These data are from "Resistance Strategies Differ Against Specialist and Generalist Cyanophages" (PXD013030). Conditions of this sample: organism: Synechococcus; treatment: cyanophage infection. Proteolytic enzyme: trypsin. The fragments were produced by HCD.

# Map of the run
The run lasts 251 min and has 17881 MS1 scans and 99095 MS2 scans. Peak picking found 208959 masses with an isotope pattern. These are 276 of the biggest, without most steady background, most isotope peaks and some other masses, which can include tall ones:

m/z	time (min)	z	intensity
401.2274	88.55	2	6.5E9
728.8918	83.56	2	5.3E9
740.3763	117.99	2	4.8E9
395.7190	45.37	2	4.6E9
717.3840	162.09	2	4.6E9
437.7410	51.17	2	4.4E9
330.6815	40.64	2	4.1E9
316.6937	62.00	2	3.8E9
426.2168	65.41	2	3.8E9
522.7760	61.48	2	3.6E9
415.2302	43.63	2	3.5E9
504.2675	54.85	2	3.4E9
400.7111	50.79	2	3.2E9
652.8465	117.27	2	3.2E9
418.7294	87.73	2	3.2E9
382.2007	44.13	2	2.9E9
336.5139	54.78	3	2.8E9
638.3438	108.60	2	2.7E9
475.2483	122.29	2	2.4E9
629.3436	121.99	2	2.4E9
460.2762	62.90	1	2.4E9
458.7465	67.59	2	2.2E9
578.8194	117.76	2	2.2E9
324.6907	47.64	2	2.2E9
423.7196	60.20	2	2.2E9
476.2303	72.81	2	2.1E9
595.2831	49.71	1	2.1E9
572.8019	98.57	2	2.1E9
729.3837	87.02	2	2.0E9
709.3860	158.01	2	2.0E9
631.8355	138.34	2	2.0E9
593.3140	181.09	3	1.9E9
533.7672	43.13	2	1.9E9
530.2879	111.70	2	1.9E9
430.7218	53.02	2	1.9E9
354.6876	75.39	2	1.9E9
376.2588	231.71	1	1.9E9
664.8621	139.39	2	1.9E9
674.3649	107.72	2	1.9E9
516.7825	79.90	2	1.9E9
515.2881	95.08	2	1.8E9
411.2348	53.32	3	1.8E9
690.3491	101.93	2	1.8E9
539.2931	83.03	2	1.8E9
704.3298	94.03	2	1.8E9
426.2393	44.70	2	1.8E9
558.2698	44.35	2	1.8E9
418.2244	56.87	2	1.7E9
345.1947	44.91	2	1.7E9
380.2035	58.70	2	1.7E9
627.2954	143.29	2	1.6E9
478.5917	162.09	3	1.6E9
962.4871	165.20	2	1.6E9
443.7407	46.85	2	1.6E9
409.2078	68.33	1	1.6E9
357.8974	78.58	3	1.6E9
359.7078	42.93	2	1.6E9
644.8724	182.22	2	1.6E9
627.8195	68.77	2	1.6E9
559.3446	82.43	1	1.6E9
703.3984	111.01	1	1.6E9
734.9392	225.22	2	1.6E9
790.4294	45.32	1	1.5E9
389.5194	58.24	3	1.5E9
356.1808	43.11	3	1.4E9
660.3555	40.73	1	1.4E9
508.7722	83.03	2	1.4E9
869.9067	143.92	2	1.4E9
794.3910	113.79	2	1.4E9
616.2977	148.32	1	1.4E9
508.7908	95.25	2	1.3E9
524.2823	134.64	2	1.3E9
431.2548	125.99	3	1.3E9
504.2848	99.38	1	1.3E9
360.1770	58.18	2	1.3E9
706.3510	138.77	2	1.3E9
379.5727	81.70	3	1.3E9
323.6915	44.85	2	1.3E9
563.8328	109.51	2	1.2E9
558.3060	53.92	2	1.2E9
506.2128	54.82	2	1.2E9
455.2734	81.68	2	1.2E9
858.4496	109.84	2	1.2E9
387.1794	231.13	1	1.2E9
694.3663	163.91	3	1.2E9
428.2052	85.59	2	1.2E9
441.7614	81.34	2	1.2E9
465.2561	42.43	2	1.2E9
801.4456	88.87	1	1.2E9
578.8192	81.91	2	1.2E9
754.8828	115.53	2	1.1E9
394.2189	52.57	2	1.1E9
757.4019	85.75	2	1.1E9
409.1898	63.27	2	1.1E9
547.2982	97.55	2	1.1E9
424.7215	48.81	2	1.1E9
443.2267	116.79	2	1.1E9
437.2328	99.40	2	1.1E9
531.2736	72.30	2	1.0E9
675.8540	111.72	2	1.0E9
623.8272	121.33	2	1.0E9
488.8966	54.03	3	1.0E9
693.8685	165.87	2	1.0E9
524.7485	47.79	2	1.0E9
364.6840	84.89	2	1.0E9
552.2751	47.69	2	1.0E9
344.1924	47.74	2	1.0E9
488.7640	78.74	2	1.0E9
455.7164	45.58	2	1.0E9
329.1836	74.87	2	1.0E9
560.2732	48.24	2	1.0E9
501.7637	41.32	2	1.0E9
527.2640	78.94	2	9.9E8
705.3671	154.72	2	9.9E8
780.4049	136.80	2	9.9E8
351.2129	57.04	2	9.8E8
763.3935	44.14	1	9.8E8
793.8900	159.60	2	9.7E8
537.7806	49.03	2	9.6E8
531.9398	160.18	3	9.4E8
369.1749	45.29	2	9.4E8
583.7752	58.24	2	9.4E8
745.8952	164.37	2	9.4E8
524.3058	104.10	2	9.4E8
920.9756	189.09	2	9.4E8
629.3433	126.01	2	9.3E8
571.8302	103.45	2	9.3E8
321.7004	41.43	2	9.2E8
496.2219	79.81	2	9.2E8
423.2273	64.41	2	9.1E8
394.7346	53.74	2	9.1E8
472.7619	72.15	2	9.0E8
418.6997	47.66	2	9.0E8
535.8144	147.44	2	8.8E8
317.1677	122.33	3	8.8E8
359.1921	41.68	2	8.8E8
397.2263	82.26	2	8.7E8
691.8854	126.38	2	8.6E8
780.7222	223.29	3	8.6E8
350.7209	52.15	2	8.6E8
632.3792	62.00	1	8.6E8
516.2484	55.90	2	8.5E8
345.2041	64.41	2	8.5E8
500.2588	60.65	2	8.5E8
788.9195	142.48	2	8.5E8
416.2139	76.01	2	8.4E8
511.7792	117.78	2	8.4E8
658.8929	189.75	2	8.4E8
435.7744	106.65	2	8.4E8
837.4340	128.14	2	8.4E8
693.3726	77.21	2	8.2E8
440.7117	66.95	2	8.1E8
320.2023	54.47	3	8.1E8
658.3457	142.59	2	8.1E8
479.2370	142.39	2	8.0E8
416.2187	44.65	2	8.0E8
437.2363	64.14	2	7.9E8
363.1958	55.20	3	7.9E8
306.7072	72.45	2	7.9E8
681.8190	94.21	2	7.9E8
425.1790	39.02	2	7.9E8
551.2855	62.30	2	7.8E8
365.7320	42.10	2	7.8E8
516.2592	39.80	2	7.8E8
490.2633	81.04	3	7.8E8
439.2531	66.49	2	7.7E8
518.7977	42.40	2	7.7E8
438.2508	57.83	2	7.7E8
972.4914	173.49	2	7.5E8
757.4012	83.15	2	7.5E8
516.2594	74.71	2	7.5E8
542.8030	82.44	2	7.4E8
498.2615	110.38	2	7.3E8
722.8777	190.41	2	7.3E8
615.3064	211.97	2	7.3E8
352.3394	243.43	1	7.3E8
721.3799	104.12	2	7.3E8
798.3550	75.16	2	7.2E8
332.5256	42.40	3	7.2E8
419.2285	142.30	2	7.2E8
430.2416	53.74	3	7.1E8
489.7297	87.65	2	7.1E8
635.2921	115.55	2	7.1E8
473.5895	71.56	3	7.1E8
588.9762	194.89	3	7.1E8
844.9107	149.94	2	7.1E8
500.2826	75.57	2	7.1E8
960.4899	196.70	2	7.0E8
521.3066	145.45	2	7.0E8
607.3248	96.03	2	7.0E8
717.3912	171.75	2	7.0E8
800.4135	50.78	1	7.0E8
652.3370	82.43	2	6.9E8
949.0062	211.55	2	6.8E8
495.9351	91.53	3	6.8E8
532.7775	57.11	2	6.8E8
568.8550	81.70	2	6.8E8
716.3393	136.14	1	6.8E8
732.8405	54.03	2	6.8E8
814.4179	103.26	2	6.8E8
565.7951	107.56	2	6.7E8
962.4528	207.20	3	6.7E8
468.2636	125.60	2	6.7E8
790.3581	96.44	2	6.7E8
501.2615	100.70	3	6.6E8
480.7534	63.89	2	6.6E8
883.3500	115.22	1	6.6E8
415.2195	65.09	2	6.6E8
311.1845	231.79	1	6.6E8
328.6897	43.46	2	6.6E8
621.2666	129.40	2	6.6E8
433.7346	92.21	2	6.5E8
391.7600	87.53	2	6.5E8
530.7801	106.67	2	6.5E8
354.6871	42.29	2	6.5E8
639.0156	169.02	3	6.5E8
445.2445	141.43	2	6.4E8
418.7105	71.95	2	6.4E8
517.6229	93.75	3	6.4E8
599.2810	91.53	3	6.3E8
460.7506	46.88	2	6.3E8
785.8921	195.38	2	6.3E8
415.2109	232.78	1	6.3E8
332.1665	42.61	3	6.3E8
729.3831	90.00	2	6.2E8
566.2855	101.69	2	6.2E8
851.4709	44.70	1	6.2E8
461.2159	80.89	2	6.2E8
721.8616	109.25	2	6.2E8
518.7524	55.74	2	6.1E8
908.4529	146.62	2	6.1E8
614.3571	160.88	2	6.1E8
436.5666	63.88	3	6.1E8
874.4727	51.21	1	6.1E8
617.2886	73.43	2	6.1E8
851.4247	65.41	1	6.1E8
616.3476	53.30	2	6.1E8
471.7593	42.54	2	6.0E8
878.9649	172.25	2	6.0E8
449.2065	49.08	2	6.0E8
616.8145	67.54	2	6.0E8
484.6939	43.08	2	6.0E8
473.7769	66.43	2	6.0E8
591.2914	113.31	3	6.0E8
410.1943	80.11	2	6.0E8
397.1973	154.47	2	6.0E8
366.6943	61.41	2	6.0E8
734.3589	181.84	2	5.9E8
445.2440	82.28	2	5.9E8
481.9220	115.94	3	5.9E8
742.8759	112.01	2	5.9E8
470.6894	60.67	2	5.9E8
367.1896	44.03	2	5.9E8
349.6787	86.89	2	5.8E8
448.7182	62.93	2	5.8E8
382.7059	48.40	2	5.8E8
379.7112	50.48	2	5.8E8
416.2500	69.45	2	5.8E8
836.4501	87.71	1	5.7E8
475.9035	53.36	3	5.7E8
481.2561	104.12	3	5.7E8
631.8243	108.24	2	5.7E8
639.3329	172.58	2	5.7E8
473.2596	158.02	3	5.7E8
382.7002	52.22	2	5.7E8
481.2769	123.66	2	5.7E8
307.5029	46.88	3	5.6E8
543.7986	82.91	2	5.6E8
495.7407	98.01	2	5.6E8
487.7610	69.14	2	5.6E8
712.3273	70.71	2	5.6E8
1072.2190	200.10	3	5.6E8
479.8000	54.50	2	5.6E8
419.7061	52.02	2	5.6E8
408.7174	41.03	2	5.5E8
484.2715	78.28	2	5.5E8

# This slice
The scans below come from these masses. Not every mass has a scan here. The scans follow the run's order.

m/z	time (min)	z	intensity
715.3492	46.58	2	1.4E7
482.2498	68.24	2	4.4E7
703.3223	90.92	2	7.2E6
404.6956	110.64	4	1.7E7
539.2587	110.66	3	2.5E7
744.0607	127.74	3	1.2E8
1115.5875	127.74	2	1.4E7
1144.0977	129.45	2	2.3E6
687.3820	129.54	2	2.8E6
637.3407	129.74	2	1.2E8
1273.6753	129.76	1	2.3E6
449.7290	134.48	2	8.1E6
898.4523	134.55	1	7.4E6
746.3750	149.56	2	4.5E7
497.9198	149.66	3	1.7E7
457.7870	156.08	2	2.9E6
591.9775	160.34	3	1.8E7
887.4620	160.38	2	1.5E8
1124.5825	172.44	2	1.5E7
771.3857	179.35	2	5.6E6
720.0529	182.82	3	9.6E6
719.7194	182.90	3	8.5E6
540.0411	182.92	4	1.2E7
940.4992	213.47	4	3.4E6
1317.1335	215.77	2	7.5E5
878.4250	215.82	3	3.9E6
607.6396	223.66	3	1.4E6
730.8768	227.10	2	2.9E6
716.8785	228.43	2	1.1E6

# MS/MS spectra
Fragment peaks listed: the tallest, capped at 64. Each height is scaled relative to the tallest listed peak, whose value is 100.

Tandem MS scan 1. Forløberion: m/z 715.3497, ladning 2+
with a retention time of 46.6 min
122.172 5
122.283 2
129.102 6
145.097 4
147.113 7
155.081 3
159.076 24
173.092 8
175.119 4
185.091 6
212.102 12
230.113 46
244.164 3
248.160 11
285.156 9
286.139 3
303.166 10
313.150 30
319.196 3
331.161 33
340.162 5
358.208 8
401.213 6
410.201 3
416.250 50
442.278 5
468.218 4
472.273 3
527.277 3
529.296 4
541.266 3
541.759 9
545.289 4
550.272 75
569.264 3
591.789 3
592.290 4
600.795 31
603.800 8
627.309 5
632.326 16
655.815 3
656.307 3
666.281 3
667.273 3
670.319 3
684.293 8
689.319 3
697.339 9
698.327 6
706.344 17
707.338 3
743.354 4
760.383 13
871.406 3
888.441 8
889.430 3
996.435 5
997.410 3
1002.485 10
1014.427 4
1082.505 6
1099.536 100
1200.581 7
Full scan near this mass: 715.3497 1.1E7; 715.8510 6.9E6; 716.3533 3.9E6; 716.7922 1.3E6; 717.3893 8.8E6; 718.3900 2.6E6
What it could be: {"TGATPNQQSEPATK": 0.99}
Peak annotations: y1-H2O+ at 129.102 | internal AT-CO at 145.097 | y1+ at 147.113 | internal AT-H2O at 155.081 | b2+ at 159.076 | internal AT at 173.092 | b3-H2O+ at 212.102 | b3+ at 230.113 | y2+ at 248.160 | a4+ at 303.166 | b4-H2O+ at 313.150 | y3+ at 319.196 | b4+ at 331.161 | internal PNQ at 340.162 | b5-H2O+ at 410.201 | y4+ at 416.250 | internal PNQQ at 468.218 | y5-H2O+ at 527.277 | y10-H2O++ at 541.266 | y10-NH3++ at 541.759 | y5+ at 545.289 | y10++ at 550.272 | y11-H2O++ at 591.789 | y11-H2O++ iso1 at 592.290 | y11++ at 600.795 | y12-H2O++ at 627.309 | y6+ at 632.326 | y13-H2O++ at 655.815 | y13-NH3++ at 656.307 | b7+ at 670.319 | internal PNQQSE at 684.293 | parent-H2O++ at 706.344 | y7-NH3+ at 743.354 | y7+ at 760.383 | y8+ at 888.441 | b10-H2O+ at 996.435 | y9+ at 1002.485 | y10-NH3+ at 1082.505 | y10+ at 1099.536 | y11+ at 1200.581

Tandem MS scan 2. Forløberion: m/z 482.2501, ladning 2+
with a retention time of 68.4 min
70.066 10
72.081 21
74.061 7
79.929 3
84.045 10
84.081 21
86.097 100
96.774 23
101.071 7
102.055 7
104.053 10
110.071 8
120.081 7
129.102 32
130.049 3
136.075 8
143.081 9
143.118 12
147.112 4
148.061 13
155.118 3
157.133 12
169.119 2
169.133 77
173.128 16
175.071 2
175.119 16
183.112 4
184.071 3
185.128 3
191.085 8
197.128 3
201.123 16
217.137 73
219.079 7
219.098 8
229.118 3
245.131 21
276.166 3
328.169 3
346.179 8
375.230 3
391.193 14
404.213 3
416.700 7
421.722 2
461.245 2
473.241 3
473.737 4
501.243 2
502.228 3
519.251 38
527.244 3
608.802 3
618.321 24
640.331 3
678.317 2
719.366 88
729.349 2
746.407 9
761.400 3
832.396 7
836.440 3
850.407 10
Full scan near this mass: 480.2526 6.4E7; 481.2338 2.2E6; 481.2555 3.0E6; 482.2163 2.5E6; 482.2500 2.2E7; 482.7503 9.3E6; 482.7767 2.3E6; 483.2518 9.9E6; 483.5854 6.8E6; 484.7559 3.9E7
What it could be: {"LMTVQSER": 0.99}
Peak annotations: imm V at 72.081 | imm T at 74.061 | imm E-H2O at 84.045 | imm L/I at 86.097 | imm Q at 101.071 | imm E at 102.055 | imm M at 104.053 | internal TV-CO at 173.128 | y1+ at 175.119 | internal TV-H2O at 183.112 | internal TV at 201.123 | a2+ at 217.137 | b2+ at 245.131 | b3-H2O+ at 328.169 | b3+ at 346.179 | y3+ at 391.193 | y7-H2O++ at 416.700 | parent-H2O++ at 473.241 | parent-NH3++ at 473.737 | y4-H2O+ at 501.243 | y4-NH3+ at 502.228 | y4+ at 519.251 | y5+ at 618.321 | y6+ at 719.366 | y7-H2O+ at 832.396 | y7+ at 850.407

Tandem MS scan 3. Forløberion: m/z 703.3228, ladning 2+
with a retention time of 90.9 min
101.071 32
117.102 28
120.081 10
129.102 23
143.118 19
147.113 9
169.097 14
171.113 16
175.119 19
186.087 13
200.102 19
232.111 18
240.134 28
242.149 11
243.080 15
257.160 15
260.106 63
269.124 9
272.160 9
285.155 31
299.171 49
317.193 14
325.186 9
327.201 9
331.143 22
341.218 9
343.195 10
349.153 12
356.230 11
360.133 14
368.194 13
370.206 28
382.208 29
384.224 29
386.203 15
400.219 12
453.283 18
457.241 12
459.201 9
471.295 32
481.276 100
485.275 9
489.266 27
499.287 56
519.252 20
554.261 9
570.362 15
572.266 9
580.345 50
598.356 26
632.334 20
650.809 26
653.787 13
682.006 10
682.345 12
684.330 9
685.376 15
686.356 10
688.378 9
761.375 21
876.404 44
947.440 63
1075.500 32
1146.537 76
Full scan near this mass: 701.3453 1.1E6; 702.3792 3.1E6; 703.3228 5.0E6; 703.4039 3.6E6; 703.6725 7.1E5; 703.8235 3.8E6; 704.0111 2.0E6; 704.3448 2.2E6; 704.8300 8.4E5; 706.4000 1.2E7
What it could be: {"VC[Carbamidomethyl]AQADELSDAAR": 0.99}
Peak annotations: imm Q at 101.071 | y1+ at 175.119 | a2+ at 232.111 | b2+ at 260.106 | y3+ at 317.193 | b3+ at 331.143 | internal C[Carbamidomethyl]AQ at 360.133 | b4+ at 459.201 | y5+ at 519.252 | y6+ at 632.334 | y12++ at 653.787 | y7+ at 761.375 | y8+ at 876.404 | y9+ at 947.440 | y10+ at 1075.500 | y11+ at 1146.537

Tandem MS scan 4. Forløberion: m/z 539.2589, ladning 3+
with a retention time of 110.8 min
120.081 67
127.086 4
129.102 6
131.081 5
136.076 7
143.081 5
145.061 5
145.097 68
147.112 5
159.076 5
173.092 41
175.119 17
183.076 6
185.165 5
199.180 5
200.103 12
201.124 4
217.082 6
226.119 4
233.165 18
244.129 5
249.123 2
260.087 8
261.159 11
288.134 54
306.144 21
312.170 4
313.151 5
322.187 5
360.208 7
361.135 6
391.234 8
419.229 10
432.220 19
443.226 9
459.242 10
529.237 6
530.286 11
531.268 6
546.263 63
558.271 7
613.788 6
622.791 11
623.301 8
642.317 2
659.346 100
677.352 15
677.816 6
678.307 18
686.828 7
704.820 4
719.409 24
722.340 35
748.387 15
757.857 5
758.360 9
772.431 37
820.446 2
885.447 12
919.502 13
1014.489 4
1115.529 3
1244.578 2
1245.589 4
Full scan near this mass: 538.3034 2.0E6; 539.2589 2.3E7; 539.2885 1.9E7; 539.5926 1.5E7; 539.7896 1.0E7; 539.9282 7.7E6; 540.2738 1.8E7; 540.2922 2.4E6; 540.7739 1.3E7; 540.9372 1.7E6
What it could be: {"TAAQETEHAFAHFR": 0.99}
Peak annotations: imm F at 120.081 | internal AA at 143.081 | a2+ at 145.097 | b2+ at 173.092 | y1+ at 175.119 | internal AQ at 200.103 | b3-H2O+ at 226.119 | b3+ at 244.129 | y2+ at 322.187 | y7++ at 443.226 | y3+ at 459.242 | y4+ at 530.286 | y9++ at 558.271 | y10-H2O++ at 613.788 | y10++ at 622.791 | y5+ at 677.352 | y11-H2O++ at 677.816 | y11-NH3++ at 678.307 | y11++ at 686.828 | y12++ at 722.340 | y6+ at 748.387 | y13++ at 757.857 | y13++ iso1 at 758.360 | y7+ at 885.447 | y8+ at 1014.489 | y9+ at 1115.529 | y10+ at 1244.578

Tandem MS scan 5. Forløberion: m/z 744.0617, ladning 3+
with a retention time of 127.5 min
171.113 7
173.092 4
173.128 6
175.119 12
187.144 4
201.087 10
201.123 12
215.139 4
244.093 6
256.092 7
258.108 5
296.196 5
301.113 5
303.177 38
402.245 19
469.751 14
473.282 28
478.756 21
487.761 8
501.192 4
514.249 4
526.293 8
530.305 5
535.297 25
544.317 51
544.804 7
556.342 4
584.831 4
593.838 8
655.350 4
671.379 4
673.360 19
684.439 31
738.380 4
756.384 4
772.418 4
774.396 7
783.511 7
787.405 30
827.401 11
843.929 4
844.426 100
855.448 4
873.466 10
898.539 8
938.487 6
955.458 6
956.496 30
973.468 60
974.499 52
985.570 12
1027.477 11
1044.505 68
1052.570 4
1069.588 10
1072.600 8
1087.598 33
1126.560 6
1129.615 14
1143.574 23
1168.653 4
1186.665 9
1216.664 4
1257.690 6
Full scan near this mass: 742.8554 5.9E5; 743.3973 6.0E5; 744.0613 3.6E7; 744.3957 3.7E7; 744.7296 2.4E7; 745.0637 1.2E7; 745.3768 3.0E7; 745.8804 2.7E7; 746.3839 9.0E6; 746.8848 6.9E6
What it could be: {"VTINKDTTTIVAEGNEAAVGAR": 0.99}
Peak annotations: internal VA at 171.113 | internal AE-CO at 173.092 | a2+ at 173.128 | y1+ at 175.119 | internal TI-CO at 187.144 | internal AE at 201.087 | b2+ at 201.123 | internal TI at 215.139 | internal NE at 244.093 | internal AEG at 258.108 | b3-H2O+ at 296.196 | internal EGN at 301.113 | y3+ at 303.177 | y4+ at 402.245 | y5+ at 473.282 | b9-H2O++ at 478.756 | b9++ at 487.761 | b10-H2O++ at 535.297 | y6+ at 544.317 | b5+ at 556.342 | b11-H2O++ at 584.831 | b11++ at 593.838 | y7-H2O+ at 655.350 | y7+ at 673.360 | parent-NH3+++ at 738.380 | b7+ at 772.418 | y8+ at 787.405 | y9-NH3+ at 827.401 | b16++ at 843.929 | y9+ at 844.426 | b8-H2O+ at 855.448 | b8+ at 873.466 | y10-H2O+ at 955.458 | b9-H2O+ at 956.496 | y10+ at 973.468 | y11-NH3+ at 1027.477 | y11+ at 1044.505 | b10-H2O+ at 1069.588 | b10+ at 1087.598 | y12+ at 1143.574 | b11-H2O+ at 1168.653 | b11+ at 1186.665

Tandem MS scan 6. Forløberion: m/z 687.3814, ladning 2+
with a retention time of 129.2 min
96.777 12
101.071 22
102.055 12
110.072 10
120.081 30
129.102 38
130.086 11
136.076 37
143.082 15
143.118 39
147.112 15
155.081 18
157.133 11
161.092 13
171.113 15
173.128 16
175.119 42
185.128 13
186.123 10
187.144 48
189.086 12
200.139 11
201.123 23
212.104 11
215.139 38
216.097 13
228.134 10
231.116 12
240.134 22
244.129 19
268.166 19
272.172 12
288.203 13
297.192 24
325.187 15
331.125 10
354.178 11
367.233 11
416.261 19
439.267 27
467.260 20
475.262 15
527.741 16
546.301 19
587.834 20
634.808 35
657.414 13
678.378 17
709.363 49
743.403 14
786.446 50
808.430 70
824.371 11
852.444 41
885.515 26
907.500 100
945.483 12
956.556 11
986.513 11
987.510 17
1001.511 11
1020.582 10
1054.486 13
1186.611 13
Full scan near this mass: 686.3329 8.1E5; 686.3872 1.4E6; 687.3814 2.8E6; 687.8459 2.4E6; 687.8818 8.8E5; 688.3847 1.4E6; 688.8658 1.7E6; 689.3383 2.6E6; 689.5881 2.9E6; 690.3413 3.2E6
What it could be: {"AAGPGIVVYAGSGVR": 0.99}
Peak annotations: imm Y at 136.076 | b2+ at 143.082 | y1+ at 175.119 | internal GPG at 212.104 | internal AGS at 216.097 | internal SGV at 244.129 | internal PGI at 268.166 | internal GPGI at 325.187 | b5+ at 354.178 | internal PGIV at 367.233 | a6+ at 439.267 | b6+ at 467.260 | y5+ at 475.262 | y6+ at 546.301 | y12++ at 587.834 | parent-H2O++ at 678.378 | y7+ at 709.363 | y8+ at 808.430 | y9+ at 907.500 | y10+ at 1020.582

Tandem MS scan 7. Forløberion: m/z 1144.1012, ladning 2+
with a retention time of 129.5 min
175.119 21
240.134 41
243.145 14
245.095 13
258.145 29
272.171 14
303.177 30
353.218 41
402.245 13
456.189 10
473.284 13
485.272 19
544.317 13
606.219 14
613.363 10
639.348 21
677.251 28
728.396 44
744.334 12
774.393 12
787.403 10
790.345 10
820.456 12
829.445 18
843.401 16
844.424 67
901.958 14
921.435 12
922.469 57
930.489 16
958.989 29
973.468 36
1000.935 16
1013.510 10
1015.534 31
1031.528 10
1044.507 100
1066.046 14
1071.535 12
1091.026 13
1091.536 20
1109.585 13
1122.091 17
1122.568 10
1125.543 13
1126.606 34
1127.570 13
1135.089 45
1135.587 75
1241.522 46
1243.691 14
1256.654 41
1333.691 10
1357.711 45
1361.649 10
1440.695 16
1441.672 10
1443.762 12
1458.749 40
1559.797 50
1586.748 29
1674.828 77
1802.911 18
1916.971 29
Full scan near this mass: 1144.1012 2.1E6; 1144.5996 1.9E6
Compared with scan 5, the neutral mass is about 57.02 Da heavier. The peaks in common include scan 5's y3+, y4+, y5+, y6+, y8+, y9+, y10+ and y11+. Moved by the same mass: that scan's b2+ to 258.145, b5+ to 613.363, b7+ to 829.445, b8+ to 930.489, b11+ to 1243.691.
What it could be: {"[Carbamidomethyl]-VTINKDTTTIVAEGNEAAVGAR": 0.90}
Peak annotations: y1+ at 175.119 | b2-H2O+ at 240.134 | internal NK at 243.145 | b2+ at 258.145 | y3+ at 303.177 | b3-H2O+ at 353.218 | y4+ at 402.245 | y5+ at 473.284 | b4+ at 485.272 | y6+ at 544.317 | b5+ at 613.363 | b6+ at 728.396 | y8+ at 787.403 | b7+ at 829.445 | y9+ at 844.424 | y18++ at 901.958 | b8+ at 930.489 | y19++ at 958.989 | y10+ at 973.468 | b9-H2O+ at 1013.510 | y20++ at 1015.534 | b9+ at 1031.528 | y11+ at 1044.507 | y21++ at 1066.046 | y12-H2O+ at 1125.543 | b10-H2O+ at 1126.606 | parent-H2O++ at 1135.089 | parent-NH3++ at 1135.587 | b11+ at 1243.691 | y13+ at 1256.654 | y14+ at 1357.711 | b13+ at 1443.762 | y15+ at 1458.749 | y16+ at 1559.797 | y17+ at 1674.828 | y18+ at 1802.911 | y19+ at 1916.971

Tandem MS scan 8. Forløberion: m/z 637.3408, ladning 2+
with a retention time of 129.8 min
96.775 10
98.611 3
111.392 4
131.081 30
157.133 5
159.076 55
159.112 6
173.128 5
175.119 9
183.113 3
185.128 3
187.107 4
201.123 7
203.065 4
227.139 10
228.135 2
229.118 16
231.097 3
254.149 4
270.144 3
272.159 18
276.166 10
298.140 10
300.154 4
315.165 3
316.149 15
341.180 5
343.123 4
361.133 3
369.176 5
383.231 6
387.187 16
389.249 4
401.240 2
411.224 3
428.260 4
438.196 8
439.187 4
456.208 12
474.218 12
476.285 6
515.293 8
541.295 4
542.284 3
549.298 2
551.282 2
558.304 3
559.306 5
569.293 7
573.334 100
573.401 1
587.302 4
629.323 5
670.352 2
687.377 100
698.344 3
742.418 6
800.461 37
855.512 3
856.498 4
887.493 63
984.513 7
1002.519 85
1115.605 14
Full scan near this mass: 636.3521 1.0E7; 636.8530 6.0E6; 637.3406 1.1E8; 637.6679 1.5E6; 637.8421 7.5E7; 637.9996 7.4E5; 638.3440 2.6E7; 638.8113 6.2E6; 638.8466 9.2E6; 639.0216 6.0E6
What it could be: {"SALDSINPSLTR": 0.99}
Peak annotations: a2+ at 131.081 | internal AL-CO at 157.133 | b2+ at 159.076 | internal SI-CO at 173.128 | y1+ at 175.119 | internal SI-H2O at 183.113 | internal AL at 185.128 | internal SI at 201.123 | internal DS at 203.065 | internal IN at 228.135 | internal LD at 229.118 | b3-H2O+ at 254.149 | b3+ at 272.159 | y2+ at 276.166 | internal LDS-H2O at 298.140 | internal ALD at 300.154 | internal SIN at 315.165 | internal LDS at 316.149 | b4-H2O+ at 369.176 | b4+ at 387.187 | y3+ at 389.249 | b5-H2O+ at 456.208 | b5+ at 474.218 | y4+ at 476.285 | y10-H2O++ at 549.298 | y10++ at 558.304 | a6+ at 559.306 | b6-H2O+ at 569.293 | y5+ at 573.334 | b6+ at 587.302 | y6-NH3+ at 670.352 | y6+ at 687.377 | y7+ at 800.461 | y8+ at 887.493 | y9-H2O+ at 984.513 | y9+ at 1002.519 | y10+ at 1115.605

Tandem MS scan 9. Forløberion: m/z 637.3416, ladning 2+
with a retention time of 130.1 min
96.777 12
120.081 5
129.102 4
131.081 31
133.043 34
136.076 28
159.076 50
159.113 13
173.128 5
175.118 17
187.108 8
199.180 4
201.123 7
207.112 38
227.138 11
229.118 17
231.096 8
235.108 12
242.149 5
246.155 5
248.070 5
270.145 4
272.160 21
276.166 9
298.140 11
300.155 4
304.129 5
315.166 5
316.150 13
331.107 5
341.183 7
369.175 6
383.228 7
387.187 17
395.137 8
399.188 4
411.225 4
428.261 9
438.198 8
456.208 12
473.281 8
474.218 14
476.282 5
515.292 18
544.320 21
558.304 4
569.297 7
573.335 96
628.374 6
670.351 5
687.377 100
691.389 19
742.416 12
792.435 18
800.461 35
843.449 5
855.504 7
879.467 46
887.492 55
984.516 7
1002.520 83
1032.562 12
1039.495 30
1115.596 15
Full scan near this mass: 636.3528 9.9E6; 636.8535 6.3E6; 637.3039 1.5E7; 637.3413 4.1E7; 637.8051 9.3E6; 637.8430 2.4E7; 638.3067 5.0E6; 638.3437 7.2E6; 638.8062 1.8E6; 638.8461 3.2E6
Same precursor as scan 8 and at about the same time. Shared peaks include scan 8's y4+, y5+, y6+, y7+, y8+, y9+, y10+ and y10++.
What it could be: {"SALDSINPSLTR": 0.99}
Peak annotations: a2+ at 131.081 | b2+ at 159.076 | internal SI-CO at 173.128 | y1+ at 175.118 | internal SI at 201.123 | internal LD at 229.118 | b3+ at 272.160 | y2+ at 276.166 | internal LDS-H2O at 298.140 | internal ALD at 300.155 | internal SIN at 315.166 | internal LDS at 316.150 | b4-H2O+ at 369.175 | b4+ at 387.187 | b5-H2O+ at 456.208 | b5+ at 474.218 | y4+ at 476.282 | y10++ at 558.304 | b6-H2O+ at 569.297 | y5+ at 573.335 | y6-NH3+ at 670.351 | y6+ at 687.377 | y7+ at 800.461 | y8+ at 887.492 | y9-H2O+ at 984.516 | y9+ at 1002.520 | y10+ at 1115.596

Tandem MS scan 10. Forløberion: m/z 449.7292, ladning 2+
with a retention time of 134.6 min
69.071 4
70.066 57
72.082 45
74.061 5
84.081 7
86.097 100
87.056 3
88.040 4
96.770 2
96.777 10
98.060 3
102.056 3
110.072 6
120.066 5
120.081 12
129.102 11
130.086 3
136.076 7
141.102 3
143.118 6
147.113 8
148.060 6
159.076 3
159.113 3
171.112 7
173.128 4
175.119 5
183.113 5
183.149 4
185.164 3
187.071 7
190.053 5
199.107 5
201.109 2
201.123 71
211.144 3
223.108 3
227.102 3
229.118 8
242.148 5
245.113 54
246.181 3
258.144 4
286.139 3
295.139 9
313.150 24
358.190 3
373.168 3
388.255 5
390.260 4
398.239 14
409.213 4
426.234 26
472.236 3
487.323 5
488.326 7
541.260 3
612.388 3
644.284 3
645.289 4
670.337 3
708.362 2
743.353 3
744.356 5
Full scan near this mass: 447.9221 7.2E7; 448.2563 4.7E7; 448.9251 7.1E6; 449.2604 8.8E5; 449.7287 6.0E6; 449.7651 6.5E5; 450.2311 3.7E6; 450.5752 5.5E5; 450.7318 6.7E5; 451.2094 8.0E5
What it could be: {"DLPTNLPE": 0.95}
Peak annotations: imm P at 70.066 | imm T at 74.061 | imm L/I at 86.097 | imm N at 87.056 | a1+ at 88.040 | imm E at 102.056 | y1+ at 148.060 | internal PT-CO at 171.112 | internal LP-CO at 183.149 | internal PT at 199.107 | a2+ at 201.123 | internal LP at 211.144 | y2-H2O+ at 227.102 | b2+ at 229.118 | y2+ at 245.113 | internal PTN-H2O at 295.139 | internal PTN at 313.150 | y3+ at 358.190 | b4-H2O+ at 409.213 | internal LPTN at 426.234 | y4+ at 472.236 | b5+ at 541.260 | y6+ at 670.337

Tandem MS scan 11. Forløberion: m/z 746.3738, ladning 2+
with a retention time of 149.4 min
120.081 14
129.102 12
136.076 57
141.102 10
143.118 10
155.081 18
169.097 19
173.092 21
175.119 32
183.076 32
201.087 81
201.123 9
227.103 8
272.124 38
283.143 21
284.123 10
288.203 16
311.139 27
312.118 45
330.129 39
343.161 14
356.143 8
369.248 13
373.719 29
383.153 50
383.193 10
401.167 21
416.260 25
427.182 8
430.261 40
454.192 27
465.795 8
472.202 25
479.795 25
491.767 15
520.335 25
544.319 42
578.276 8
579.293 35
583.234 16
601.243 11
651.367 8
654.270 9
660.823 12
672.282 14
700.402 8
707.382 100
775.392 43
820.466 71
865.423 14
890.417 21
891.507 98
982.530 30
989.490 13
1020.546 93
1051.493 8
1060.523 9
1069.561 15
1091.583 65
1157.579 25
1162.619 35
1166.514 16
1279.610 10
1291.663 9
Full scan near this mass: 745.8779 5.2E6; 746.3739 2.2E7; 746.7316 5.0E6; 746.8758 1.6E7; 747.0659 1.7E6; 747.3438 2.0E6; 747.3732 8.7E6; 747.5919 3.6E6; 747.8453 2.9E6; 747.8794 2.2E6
What it could be: {"EAEAAEALYQQIR": 0.99}
Peak annotations: imm Y at 136.076 | a2+ at 173.092 | y1+ at 175.119 | b2-H2O+ at 183.076 | b2+ at 201.087 | internal AEA at 272.124 | y2+ at 288.203 | b3-H2O+ at 312.118 | b3+ at 330.129 | internal AEAA at 343.161 | b4-H2O+ at 383.153 | b4+ at 401.167 | y3+ at 416.260 | b5-H2O+ at 454.192 | b5+ at 472.202 | y4+ at 544.319 | b6-H2O+ at 583.234 | b6+ at 601.243 | b7-H2O+ at 654.270 | b7+ at 672.282 | y5+ at 707.382 | y6+ at 820.466 | y7+ at 891.507 | y8+ at 1020.546 | y9+ at 1091.583 | y10+ at 1162.619 | y11+ at 1291.663

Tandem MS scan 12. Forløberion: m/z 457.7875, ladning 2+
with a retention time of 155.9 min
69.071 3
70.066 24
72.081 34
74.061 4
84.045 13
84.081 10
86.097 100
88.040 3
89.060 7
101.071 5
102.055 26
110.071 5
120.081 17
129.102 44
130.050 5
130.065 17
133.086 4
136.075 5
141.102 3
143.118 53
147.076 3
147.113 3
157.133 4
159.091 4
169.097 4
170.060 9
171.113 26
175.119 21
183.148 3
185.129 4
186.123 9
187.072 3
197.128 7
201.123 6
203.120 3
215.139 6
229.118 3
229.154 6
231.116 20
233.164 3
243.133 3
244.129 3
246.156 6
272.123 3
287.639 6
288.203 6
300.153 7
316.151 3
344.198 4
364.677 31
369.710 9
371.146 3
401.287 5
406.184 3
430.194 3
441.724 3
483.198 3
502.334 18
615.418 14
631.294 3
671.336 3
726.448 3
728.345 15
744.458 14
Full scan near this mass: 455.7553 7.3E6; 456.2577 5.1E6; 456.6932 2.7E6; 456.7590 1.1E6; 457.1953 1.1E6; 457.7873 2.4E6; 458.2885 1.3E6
What it could be: {"GLEITLIR": 0.99}
Peak annotations: imm T at 74.061 | imm E-H2O at 84.045 | imm L/I at 86.097 | imm E at 102.055 | a2+ at 143.118 | b2+ at 171.113 | y1+ at 175.119 | y2+ at 288.203 | b3+ at 300.153 | y3+ at 401.287 | y4+ at 502.334 | y5+ at 615.418 | y6-H2O+ at 726.448 | y6+ at 744.458

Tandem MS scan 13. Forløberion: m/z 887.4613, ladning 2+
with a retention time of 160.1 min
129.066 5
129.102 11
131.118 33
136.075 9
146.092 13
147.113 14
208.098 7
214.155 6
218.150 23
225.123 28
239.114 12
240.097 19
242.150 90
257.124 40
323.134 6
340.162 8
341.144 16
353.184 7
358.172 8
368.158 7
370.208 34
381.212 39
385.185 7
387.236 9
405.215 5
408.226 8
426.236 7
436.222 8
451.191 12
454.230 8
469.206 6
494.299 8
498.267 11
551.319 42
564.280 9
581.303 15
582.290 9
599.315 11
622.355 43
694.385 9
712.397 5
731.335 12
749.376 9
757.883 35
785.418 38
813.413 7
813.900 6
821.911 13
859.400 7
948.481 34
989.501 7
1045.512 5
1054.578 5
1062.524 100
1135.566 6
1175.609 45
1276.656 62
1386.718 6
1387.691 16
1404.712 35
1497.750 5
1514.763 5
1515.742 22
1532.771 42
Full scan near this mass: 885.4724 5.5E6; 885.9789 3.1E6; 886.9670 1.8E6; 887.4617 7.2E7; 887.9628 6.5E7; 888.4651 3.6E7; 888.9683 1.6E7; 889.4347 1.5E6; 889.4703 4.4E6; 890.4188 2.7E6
What it could be: {"IQQQTINYYAGLYAK": 0.99}
Peak annotations: internal AG at 129.066 | y1-H2O+ at 129.102 | imm Y at 136.075 | y1+ at 147.113 | a2+ at 214.155 | y2+ at 218.150 | b2-NH3+ at 225.123 | b2+ at 242.150 | internal QQ at 257.124 | internal QQT-H2O at 340.162 | b3-NH3+ at 353.184 | internal QQT at 358.172 | b3+ at 370.208 | y3+ at 381.212 | internal QQQ at 385.185 | internal YAGL at 405.215 | y4+ at 494.299 | b4+ at 498.267 | y5+ at 551.319 | b5-H2O+ at 581.303 | b5-NH3+ at 582.290 | b5+ at 599.315 | y6+ at 622.355 | b6-H2O+ at 694.385 | b6+ at 712.397 | y13-H2O++ at 757.883 | y7+ at 785.418 | y14-H2O++ at 821.911 | y8+ at 948.481 | b8+ at 989.501 | y9+ at 1062.524 | y10+ at 1175.609 | y11+ at 1276.656 | y12-NH3+ at 1387.691 | y12+ at 1404.712 | y13-H2O+ at 1514.763 | y13-NH3+ at 1515.742 | y13+ at 1532.771

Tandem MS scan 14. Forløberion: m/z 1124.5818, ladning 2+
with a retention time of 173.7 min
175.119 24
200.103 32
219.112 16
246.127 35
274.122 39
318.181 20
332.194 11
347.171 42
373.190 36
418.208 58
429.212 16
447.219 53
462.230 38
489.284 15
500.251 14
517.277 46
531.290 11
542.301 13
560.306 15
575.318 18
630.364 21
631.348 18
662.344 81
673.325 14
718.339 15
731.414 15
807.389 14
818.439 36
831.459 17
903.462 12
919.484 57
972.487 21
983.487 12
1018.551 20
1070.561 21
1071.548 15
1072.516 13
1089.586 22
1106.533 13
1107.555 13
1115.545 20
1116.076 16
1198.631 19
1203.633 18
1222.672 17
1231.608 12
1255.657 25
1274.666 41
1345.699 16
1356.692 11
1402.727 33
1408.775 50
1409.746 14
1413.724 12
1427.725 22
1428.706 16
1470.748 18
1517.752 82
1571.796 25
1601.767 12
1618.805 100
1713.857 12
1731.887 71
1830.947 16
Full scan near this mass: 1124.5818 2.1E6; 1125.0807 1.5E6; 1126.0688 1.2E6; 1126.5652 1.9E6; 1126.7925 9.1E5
What it could be: {"AQFAVLTN[Deamidated]GAANAVTGVSLGGSNK": 0.99}
Peak annotations: b2+ at 200.103 | internal FA at 219.112 | internal FAV at 318.181 | b3+ at 347.171 | b4+ at 418.208 | y5+ at 462.230 | a5+ at 489.284 | b5-NH3+ at 500.251 | b5+ at 517.277 | y6+ at 575.318 | b6+ at 630.364 | y7+ at 662.344 | b7+ at 731.414 | y9+ at 818.439 | b9+ at 903.462 | y10+ at 919.484 | y11+ at 1018.551 | y12+ at 1089.586 | parent-NH3++ at 1116.076 | y13+ at 1203.633 | y14+ at 1274.666 | y15+ at 1345.699 | y16+ at 1402.727 | y17+ at 1517.752 | y18-NH3+ at 1601.767 | y18+ at 1618.805 | y19-H2O+ at 1713.857 | y19+ at 1731.887 | y20+ at 1830.947

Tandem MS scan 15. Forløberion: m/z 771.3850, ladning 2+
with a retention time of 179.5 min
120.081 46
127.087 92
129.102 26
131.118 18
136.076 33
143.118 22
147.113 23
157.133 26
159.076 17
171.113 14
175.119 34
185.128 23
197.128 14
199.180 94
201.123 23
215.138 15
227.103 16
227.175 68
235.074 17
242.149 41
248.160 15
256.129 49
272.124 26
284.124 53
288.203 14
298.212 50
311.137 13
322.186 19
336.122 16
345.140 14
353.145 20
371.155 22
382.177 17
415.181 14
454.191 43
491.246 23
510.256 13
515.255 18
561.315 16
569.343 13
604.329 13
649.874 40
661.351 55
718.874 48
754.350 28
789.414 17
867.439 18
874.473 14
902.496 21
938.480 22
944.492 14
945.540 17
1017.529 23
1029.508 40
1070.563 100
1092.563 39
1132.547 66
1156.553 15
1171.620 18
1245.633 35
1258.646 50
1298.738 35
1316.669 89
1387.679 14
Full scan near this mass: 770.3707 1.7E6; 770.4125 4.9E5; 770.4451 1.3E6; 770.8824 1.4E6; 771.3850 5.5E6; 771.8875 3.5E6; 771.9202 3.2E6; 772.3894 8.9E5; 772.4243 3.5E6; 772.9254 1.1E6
What it could be: {"[Carbamidomethyl]-PESTPSLPDWLSR": 0.80}
Peak annotations: a1+ at 127.087 | y1+ at 175.119 | a2+ at 256.129 | b2+ at 284.124 | b3-H2O+ at 353.145 | b3+ at 371.155 | internal ESTP at 415.181 | b4-H2O+ at 454.191 | internal PSLPD at 510.256 | y4+ at 561.315 | y9+ at 1070.563 | y10+ at 1171.620 | y11+ at 1258.646 | y12+ at 1387.679

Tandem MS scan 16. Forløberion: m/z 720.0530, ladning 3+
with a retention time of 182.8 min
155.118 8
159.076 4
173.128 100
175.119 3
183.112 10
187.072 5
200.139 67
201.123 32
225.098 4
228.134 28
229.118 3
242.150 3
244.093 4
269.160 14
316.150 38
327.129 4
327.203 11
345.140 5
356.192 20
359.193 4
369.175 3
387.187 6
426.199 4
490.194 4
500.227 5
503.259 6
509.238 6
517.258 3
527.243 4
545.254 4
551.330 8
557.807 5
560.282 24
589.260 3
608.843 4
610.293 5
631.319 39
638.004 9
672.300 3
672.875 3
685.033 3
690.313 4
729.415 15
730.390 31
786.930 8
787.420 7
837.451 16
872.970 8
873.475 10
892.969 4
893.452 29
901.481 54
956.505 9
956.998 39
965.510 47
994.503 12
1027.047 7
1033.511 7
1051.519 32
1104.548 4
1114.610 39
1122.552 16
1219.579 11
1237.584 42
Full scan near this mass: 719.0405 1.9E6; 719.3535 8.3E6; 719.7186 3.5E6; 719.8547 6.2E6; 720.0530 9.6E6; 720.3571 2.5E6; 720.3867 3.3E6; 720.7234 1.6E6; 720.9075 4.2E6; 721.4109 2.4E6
What it could be: {"NIQGATDLQDFVGKLERPR isolated at M+1": 0.99}
Peak annotations: y1+ at 175.119 | a2+ at 200.139 | b2+ at 228.134 | internal GATD at 345.140 | b3+ at 356.192 | y9++ at 551.330 | y10++ at 608.843 | y11++ at 672.875 | y12++ at 729.415 | y13++ at 786.930 | y14++ at 837.451 | y15++ at 872.970 | y15++ iso1 at 873.475 | y16-NH3++ at 892.969 | y16++ at 901.481 | y17-H2O++ at 956.505 | y17-NH3++ at 956.998 | y17++ at 965.510

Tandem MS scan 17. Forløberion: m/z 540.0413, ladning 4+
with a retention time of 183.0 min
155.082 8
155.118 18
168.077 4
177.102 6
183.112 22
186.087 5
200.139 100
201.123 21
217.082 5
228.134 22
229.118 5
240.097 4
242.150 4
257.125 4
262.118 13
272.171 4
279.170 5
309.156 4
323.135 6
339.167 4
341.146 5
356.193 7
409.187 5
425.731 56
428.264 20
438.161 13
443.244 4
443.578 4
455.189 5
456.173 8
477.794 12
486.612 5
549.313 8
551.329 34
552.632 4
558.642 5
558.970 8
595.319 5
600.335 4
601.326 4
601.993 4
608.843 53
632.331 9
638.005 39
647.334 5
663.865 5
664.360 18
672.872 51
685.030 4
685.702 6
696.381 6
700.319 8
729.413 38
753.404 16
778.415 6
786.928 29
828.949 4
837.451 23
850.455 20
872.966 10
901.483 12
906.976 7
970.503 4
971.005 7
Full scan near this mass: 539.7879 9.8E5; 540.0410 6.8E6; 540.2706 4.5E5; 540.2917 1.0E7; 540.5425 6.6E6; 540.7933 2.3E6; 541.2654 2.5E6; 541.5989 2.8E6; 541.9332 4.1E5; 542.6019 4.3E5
What it could be: {"NIQGATDLQDFVGKLERPR": 0.99}
Peak annotations: internal QG at 186.087 | a2+ at 200.139 | internal DL-CO at 201.123 | internal TD at 217.082 | b2+ at 228.134 | internal DL at 229.118 | internal IQ at 242.150 | internal QGA at 257.125 | y2+ at 272.171 | b3-NH3+ at 339.167 | b3+ at 356.193 | y7++ at 428.264 | y8++ at 477.794 | y12+++ at 486.612 | y9++ at 551.329 | y14+++ at 558.642 | y10-NH3++ at 600.335 | y16+++ at 601.326 | y10++ at 608.843 | y11-H2O++ at 663.865 | y11-NH3++ at 664.360 | y11++ at 672.872 | b7+ at 700.319 | y12++ at 729.413 | y13-NH3++ at 778.415 | y13++ at 786.928 | y14++ at 837.451 | y15++ at 872.966 | y16++ at 901.483

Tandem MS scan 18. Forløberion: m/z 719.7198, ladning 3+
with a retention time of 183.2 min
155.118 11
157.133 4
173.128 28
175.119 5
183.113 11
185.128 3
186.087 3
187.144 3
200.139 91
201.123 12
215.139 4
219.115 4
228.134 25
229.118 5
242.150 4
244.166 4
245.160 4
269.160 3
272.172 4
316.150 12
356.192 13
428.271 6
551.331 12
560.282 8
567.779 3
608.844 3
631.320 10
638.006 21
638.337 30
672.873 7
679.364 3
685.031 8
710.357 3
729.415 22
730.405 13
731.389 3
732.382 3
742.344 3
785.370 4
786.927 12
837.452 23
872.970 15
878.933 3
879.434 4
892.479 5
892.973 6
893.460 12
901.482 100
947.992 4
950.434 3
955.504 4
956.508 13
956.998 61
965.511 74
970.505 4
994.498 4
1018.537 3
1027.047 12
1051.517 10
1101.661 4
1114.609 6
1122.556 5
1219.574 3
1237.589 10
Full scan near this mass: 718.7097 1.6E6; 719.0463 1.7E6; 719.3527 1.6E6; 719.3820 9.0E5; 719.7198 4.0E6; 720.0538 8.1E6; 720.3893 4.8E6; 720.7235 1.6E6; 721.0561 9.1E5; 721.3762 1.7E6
Same neutral mass as scan 17, at another charge and at about the same time. Shared peaks include scan 17's y9++, y10++, y11++, y12++, y13++, y14++, y15++ and y16++.
What it could be: {"NIQGATDLQDFVGKLERPR": 0.99}
Peak annotations: y1+ at 175.119 | internal QG at 186.087 | a2+ at 200.139 | internal DL-CO at 201.123 | b2+ at 228.134 | internal DL at 229.118 | internal IQ at 242.150 | y2+ at 272.172 | b3+ at 356.192 | y3+ at 428.271 | y9++ at 551.331 | y10++ at 608.844 | y11++ at 672.873 | y12++ at 729.415 | y13++ at 786.927 | y14++ at 837.452 | y15++ at 872.970 | y16-H2O++ at 892.479 | y16-NH3++ at 892.973 | y16++ at 901.482 | y17-H2O++ at 956.508 | y17-NH3++ at 956.998 | y17++ at 965.511 | y9+ at 1101.661

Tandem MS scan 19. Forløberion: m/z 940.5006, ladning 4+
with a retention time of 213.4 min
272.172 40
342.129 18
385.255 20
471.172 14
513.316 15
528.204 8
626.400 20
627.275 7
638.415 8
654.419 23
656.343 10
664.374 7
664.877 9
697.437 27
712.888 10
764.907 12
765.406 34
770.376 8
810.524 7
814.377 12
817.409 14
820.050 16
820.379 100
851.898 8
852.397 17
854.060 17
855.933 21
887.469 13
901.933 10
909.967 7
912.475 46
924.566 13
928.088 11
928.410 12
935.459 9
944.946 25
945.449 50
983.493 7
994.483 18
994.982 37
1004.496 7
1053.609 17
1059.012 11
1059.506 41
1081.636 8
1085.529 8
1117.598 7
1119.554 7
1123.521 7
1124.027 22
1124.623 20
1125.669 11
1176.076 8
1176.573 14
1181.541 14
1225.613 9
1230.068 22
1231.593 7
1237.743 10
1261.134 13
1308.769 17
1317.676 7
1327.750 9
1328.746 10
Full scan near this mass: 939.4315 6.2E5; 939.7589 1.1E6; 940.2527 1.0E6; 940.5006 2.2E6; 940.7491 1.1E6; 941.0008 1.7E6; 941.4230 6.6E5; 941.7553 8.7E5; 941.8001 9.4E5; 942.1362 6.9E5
What it could be: {"LHANQPDAHLTLIGNDLPSNDNVALAENLALQIPR isolated at M+1": 0.99}
Peak annotations: y2+ at 272.172 | y3+ at 385.255 | y4+ at 513.316 | internal PSNDN at 528.204 | y5+ at 626.400 | internal PSNDNV at 627.275 | b12++ at 656.343 | y6+ at 697.437 | b13++ at 712.888 | y7+ at 810.524 | b23+++ at 817.409 | b16++ at 855.933 | b17++ at 912.475 | y8+ at 924.566 | b28+++ at 983.493 | y9+ at 1053.609 | b22++ at 1176.076 | b22++ iso1 at 1176.573 | b23++ at 1225.613 | y11+ at 1237.743 | b24++ at 1261.134 | y12+ at 1308.769 | b25++ at 1317.676

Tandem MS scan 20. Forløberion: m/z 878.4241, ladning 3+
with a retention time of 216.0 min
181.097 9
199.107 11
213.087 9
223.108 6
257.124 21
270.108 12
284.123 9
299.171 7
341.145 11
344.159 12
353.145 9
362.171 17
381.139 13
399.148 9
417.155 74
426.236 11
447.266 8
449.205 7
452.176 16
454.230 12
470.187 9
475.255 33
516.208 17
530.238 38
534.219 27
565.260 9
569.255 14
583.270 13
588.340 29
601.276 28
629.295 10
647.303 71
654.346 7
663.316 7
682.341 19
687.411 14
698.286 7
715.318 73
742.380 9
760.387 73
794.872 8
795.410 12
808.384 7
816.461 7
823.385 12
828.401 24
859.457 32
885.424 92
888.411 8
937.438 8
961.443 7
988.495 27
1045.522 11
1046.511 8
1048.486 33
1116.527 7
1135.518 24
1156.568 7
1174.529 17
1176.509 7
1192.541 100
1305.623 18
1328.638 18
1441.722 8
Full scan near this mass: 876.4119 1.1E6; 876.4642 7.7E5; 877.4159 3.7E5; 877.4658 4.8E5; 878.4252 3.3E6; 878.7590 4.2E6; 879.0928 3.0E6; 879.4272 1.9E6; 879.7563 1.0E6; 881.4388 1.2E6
What it could be: {"GDPTYLIVEGPDAIGSYGINAIC[Carbamidomethyl]TH": 0.99}
Peak annotations: internal PT-H2O at 181.097 | internal PT at 199.107 | internal DP at 213.087 | y2+ at 257.124 | b3+ at 270.108 | internal EGP at 284.123 | internal INA at 299.171 | internal GPDA at 341.145 | internal PTY-H2O at 344.159 | b4-H2O+ at 353.145 | internal PTY at 362.171 | y3-H2O+ at 399.148 | y3+ at 417.155 | internal PDAIG at 454.230 | internal PTYL at 475.255 | b5-H2O+ at 516.208 | y4+ at 530.238 | b5+ at 534.219 | y5-H2O+ at 583.270 | internal PTYLI at 588.340 | y5+ at 601.276 | b6-H2O+ at 629.295 | b6+ at 647.303 | internal PTYLIV at 687.411 | y6-NH3+ at 698.286 | y6+ at 715.318 | b7-H2O+ at 742.380 | b7+ at 760.387 | y15++ at 794.872 | y16++ at 823.385 | y7+ at 828.401 | b8+ at 859.457 | y8+ at 885.424 | y18++ at 937.438 | b9+ at 988.495 | b10+ at 1045.522 | y9+ at 1048.486 | y10+ at 1135.518 | y11-H2O+ at 1174.529 | y11+ at 1192.541 | y12+ at 1305.623 | b13+ at 1328.638 | b14+ at 1441.722

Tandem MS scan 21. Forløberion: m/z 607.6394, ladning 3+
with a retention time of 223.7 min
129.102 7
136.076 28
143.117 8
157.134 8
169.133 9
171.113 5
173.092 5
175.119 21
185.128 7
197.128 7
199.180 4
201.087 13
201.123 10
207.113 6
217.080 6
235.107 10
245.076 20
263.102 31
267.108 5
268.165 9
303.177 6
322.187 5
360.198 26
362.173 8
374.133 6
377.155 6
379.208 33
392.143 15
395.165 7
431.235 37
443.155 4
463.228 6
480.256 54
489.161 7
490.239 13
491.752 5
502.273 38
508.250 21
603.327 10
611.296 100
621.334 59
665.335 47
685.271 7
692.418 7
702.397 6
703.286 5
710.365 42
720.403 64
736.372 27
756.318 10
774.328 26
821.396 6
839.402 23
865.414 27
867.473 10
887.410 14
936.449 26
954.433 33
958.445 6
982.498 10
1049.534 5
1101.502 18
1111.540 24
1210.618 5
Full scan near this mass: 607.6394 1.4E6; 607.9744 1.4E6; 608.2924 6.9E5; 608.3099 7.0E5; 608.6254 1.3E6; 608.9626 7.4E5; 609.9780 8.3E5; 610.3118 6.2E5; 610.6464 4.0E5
What it could be: {"EHGALLVFDEVMTGFR": 0.99}
Peak annotations: internal AL-CO at 157.134 | y1+ at 175.119 | internal AL at 185.128 | internal DE-CO at 217.080 | internal FD-CO at 235.107 | internal DE at 245.076 | internal FD at 263.102 | b2+ at 267.108 | y2+ at 322.187 | internal VFD at 362.173 | internal FDE-H2O at 374.133 | b4-H2O+ at 377.155 | y3+ at 379.208 | internal FDE at 392.143 | b4+ at 395.165 | y4-NH3+ at 463.228 | y4+ at 480.256 | b5-H2O+ at 490.239 | b9++ at 491.752 | b5+ at 508.250 | b6-H2O+ at 603.327 | y5+ at 611.296 | b6+ at 621.334 | b7-H2O+ at 702.397 | y6+ at 710.365 | b7+ at 720.403 | y7-H2O+ at 821.396 | y7+ at 839.402 | b8+ at 867.473 | y8+ at 954.433 | b9+ at 982.498 | y9+ at 1101.502 | b10+ at 1111.540 | b11+ at 1210.618

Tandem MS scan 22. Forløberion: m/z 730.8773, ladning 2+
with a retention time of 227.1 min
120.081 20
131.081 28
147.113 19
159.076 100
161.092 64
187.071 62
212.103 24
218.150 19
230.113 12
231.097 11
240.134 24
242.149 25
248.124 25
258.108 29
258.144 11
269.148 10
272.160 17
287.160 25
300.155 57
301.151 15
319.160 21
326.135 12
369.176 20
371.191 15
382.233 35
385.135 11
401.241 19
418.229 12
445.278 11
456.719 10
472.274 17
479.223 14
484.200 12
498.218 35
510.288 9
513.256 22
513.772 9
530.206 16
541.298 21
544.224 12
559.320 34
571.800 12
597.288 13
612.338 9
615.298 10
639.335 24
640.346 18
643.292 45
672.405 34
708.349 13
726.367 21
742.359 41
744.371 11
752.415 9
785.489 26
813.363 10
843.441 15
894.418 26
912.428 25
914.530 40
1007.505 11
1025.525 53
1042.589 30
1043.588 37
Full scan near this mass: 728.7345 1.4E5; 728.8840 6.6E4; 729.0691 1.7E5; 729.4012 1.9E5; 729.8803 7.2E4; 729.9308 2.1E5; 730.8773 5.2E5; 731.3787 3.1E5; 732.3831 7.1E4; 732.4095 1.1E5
What it could be: {"DAISEVVS[Formyl]TLVASAA": 0.30, "DAIS[Formyl]EVVSTLVASAA": 0.15, "DAISEVVST[Formyl]LVASAA": 0.15}
Too few site-determining ions to place the modification firmly.
Peak annotations, taking the likeliest candidate: a2+ at 159.076 | y2+ at 161.092 | b2+ at 187.071 | y3-H2O+ at 230.113 | internal VAS-H2O at 240.134 | y3+ at 248.124 | internal VAS at 258.144 | a3+ at 272.160 | b3+ at 300.155 | y4-H2O+ at 301.151 | y4+ at 319.160 | b4-H2O+ at 369.176 | y5+ at 418.229 | b5-H2O+ at 498.218 | b6-H2O+ at 597.288 | b6+ at 615.298 | b9-H2O+ at 912.428

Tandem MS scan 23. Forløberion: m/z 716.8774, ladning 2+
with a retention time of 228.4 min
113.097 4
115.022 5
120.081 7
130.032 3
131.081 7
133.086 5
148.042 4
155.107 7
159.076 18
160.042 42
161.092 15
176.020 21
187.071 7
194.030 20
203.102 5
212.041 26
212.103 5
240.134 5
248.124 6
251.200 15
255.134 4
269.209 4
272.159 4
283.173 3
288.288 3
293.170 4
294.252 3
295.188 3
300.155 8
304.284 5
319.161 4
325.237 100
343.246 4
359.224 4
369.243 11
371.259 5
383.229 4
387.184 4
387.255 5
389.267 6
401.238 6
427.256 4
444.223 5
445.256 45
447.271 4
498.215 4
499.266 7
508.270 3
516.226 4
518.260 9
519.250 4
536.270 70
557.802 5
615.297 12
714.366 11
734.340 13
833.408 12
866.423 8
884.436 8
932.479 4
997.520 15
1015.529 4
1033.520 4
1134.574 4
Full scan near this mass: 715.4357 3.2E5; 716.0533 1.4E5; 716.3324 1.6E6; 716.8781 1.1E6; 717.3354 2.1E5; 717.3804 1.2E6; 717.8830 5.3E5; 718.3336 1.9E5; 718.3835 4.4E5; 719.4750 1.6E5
What it could be: {"DAISEVVSTLVASAA": 0.99}
Peak annotations: a2+ at 159.076 | y2+ at 161.092 | b2+ at 187.071 | y3+ at 248.124 | a3+ at 272.159 | b3+ at 300.155 | y4+ at 319.161 | b4+ at 387.184 | b5-H2O+ at 498.215 | b5+ at 516.226 | b6+ at 615.297 | b7+ at 714.366 | b9-H2O+ at 884.436 | b10-H2O+ at 997.520 | b10+ at 1015.529
Probably mixed in: SVITTVVGAADSASR (2+, m/z 717.38): b4+ at 401.238 | y8+ at 734.340 | y9+ at 833.408 | y10+ at 932.479 | y11+ at 1033.520 | y12+ at 1134.574

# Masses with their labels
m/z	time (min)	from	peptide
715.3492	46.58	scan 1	TGATPNQQSEPATK
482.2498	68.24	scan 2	LMTVQSER
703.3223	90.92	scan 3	VC[Carbamidomethyl]AQADELSDAAR
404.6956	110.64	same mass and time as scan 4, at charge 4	TAAQETEHAFAHFR
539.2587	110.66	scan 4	TAAQETEHAFAHFR
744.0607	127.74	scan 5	VTINKDTTTIVAEGNEAAVGAR
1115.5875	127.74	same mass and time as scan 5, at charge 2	VTINKDTTTIVAEGNEAAVGAR
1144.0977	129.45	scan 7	[Carbamidomethyl]-VTINKDTTTIVAEGNEAAVGAR
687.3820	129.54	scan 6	AAGPGIVVYAGSGVR
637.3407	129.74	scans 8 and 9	SALDSINPSLTR
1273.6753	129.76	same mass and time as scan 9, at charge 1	SALDSINPSLTR
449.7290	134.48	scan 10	DLPTNLPE
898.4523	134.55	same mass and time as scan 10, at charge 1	DLPTNLPE
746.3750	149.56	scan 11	EAEAAEALYQQIR
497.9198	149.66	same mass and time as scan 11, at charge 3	EAEAAEALYQQIR
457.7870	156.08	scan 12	GLEITLIR
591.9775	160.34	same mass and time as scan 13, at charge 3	IQQQTINYYAGLYAK
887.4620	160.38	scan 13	IQQQTINYYAGLYAK
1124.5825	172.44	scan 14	AQFAVLTN[Deamidated]GAANAVTGVSLGGSNK
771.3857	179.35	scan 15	[Carbamidomethyl]-PESTPSLPDWLSR (uncertain)
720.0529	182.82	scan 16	NIQGATDLQDFVGKLERPR isolated at M+1
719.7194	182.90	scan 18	NIQGATDLQDFVGKLERPR
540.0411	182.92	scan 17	NIQGATDLQDFVGKLERPR
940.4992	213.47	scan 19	LHANQPDAHLTLIGNDLPSNDNVALAENLALQIPR isolated at M+1
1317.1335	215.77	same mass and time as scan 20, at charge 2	GDPTYLIVEGPDAIGSYGINAIC[Carbamidomethyl]TH
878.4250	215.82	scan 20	GDPTYLIVEGPDAIGSYGINAIC[Carbamidomethyl]TH
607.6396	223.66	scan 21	EHGALLVFDEVMTGFR
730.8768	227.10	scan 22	DAISEVVS[Formyl]TLVASAA (only a guess)
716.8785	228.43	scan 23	DAISEVVSTLVASAA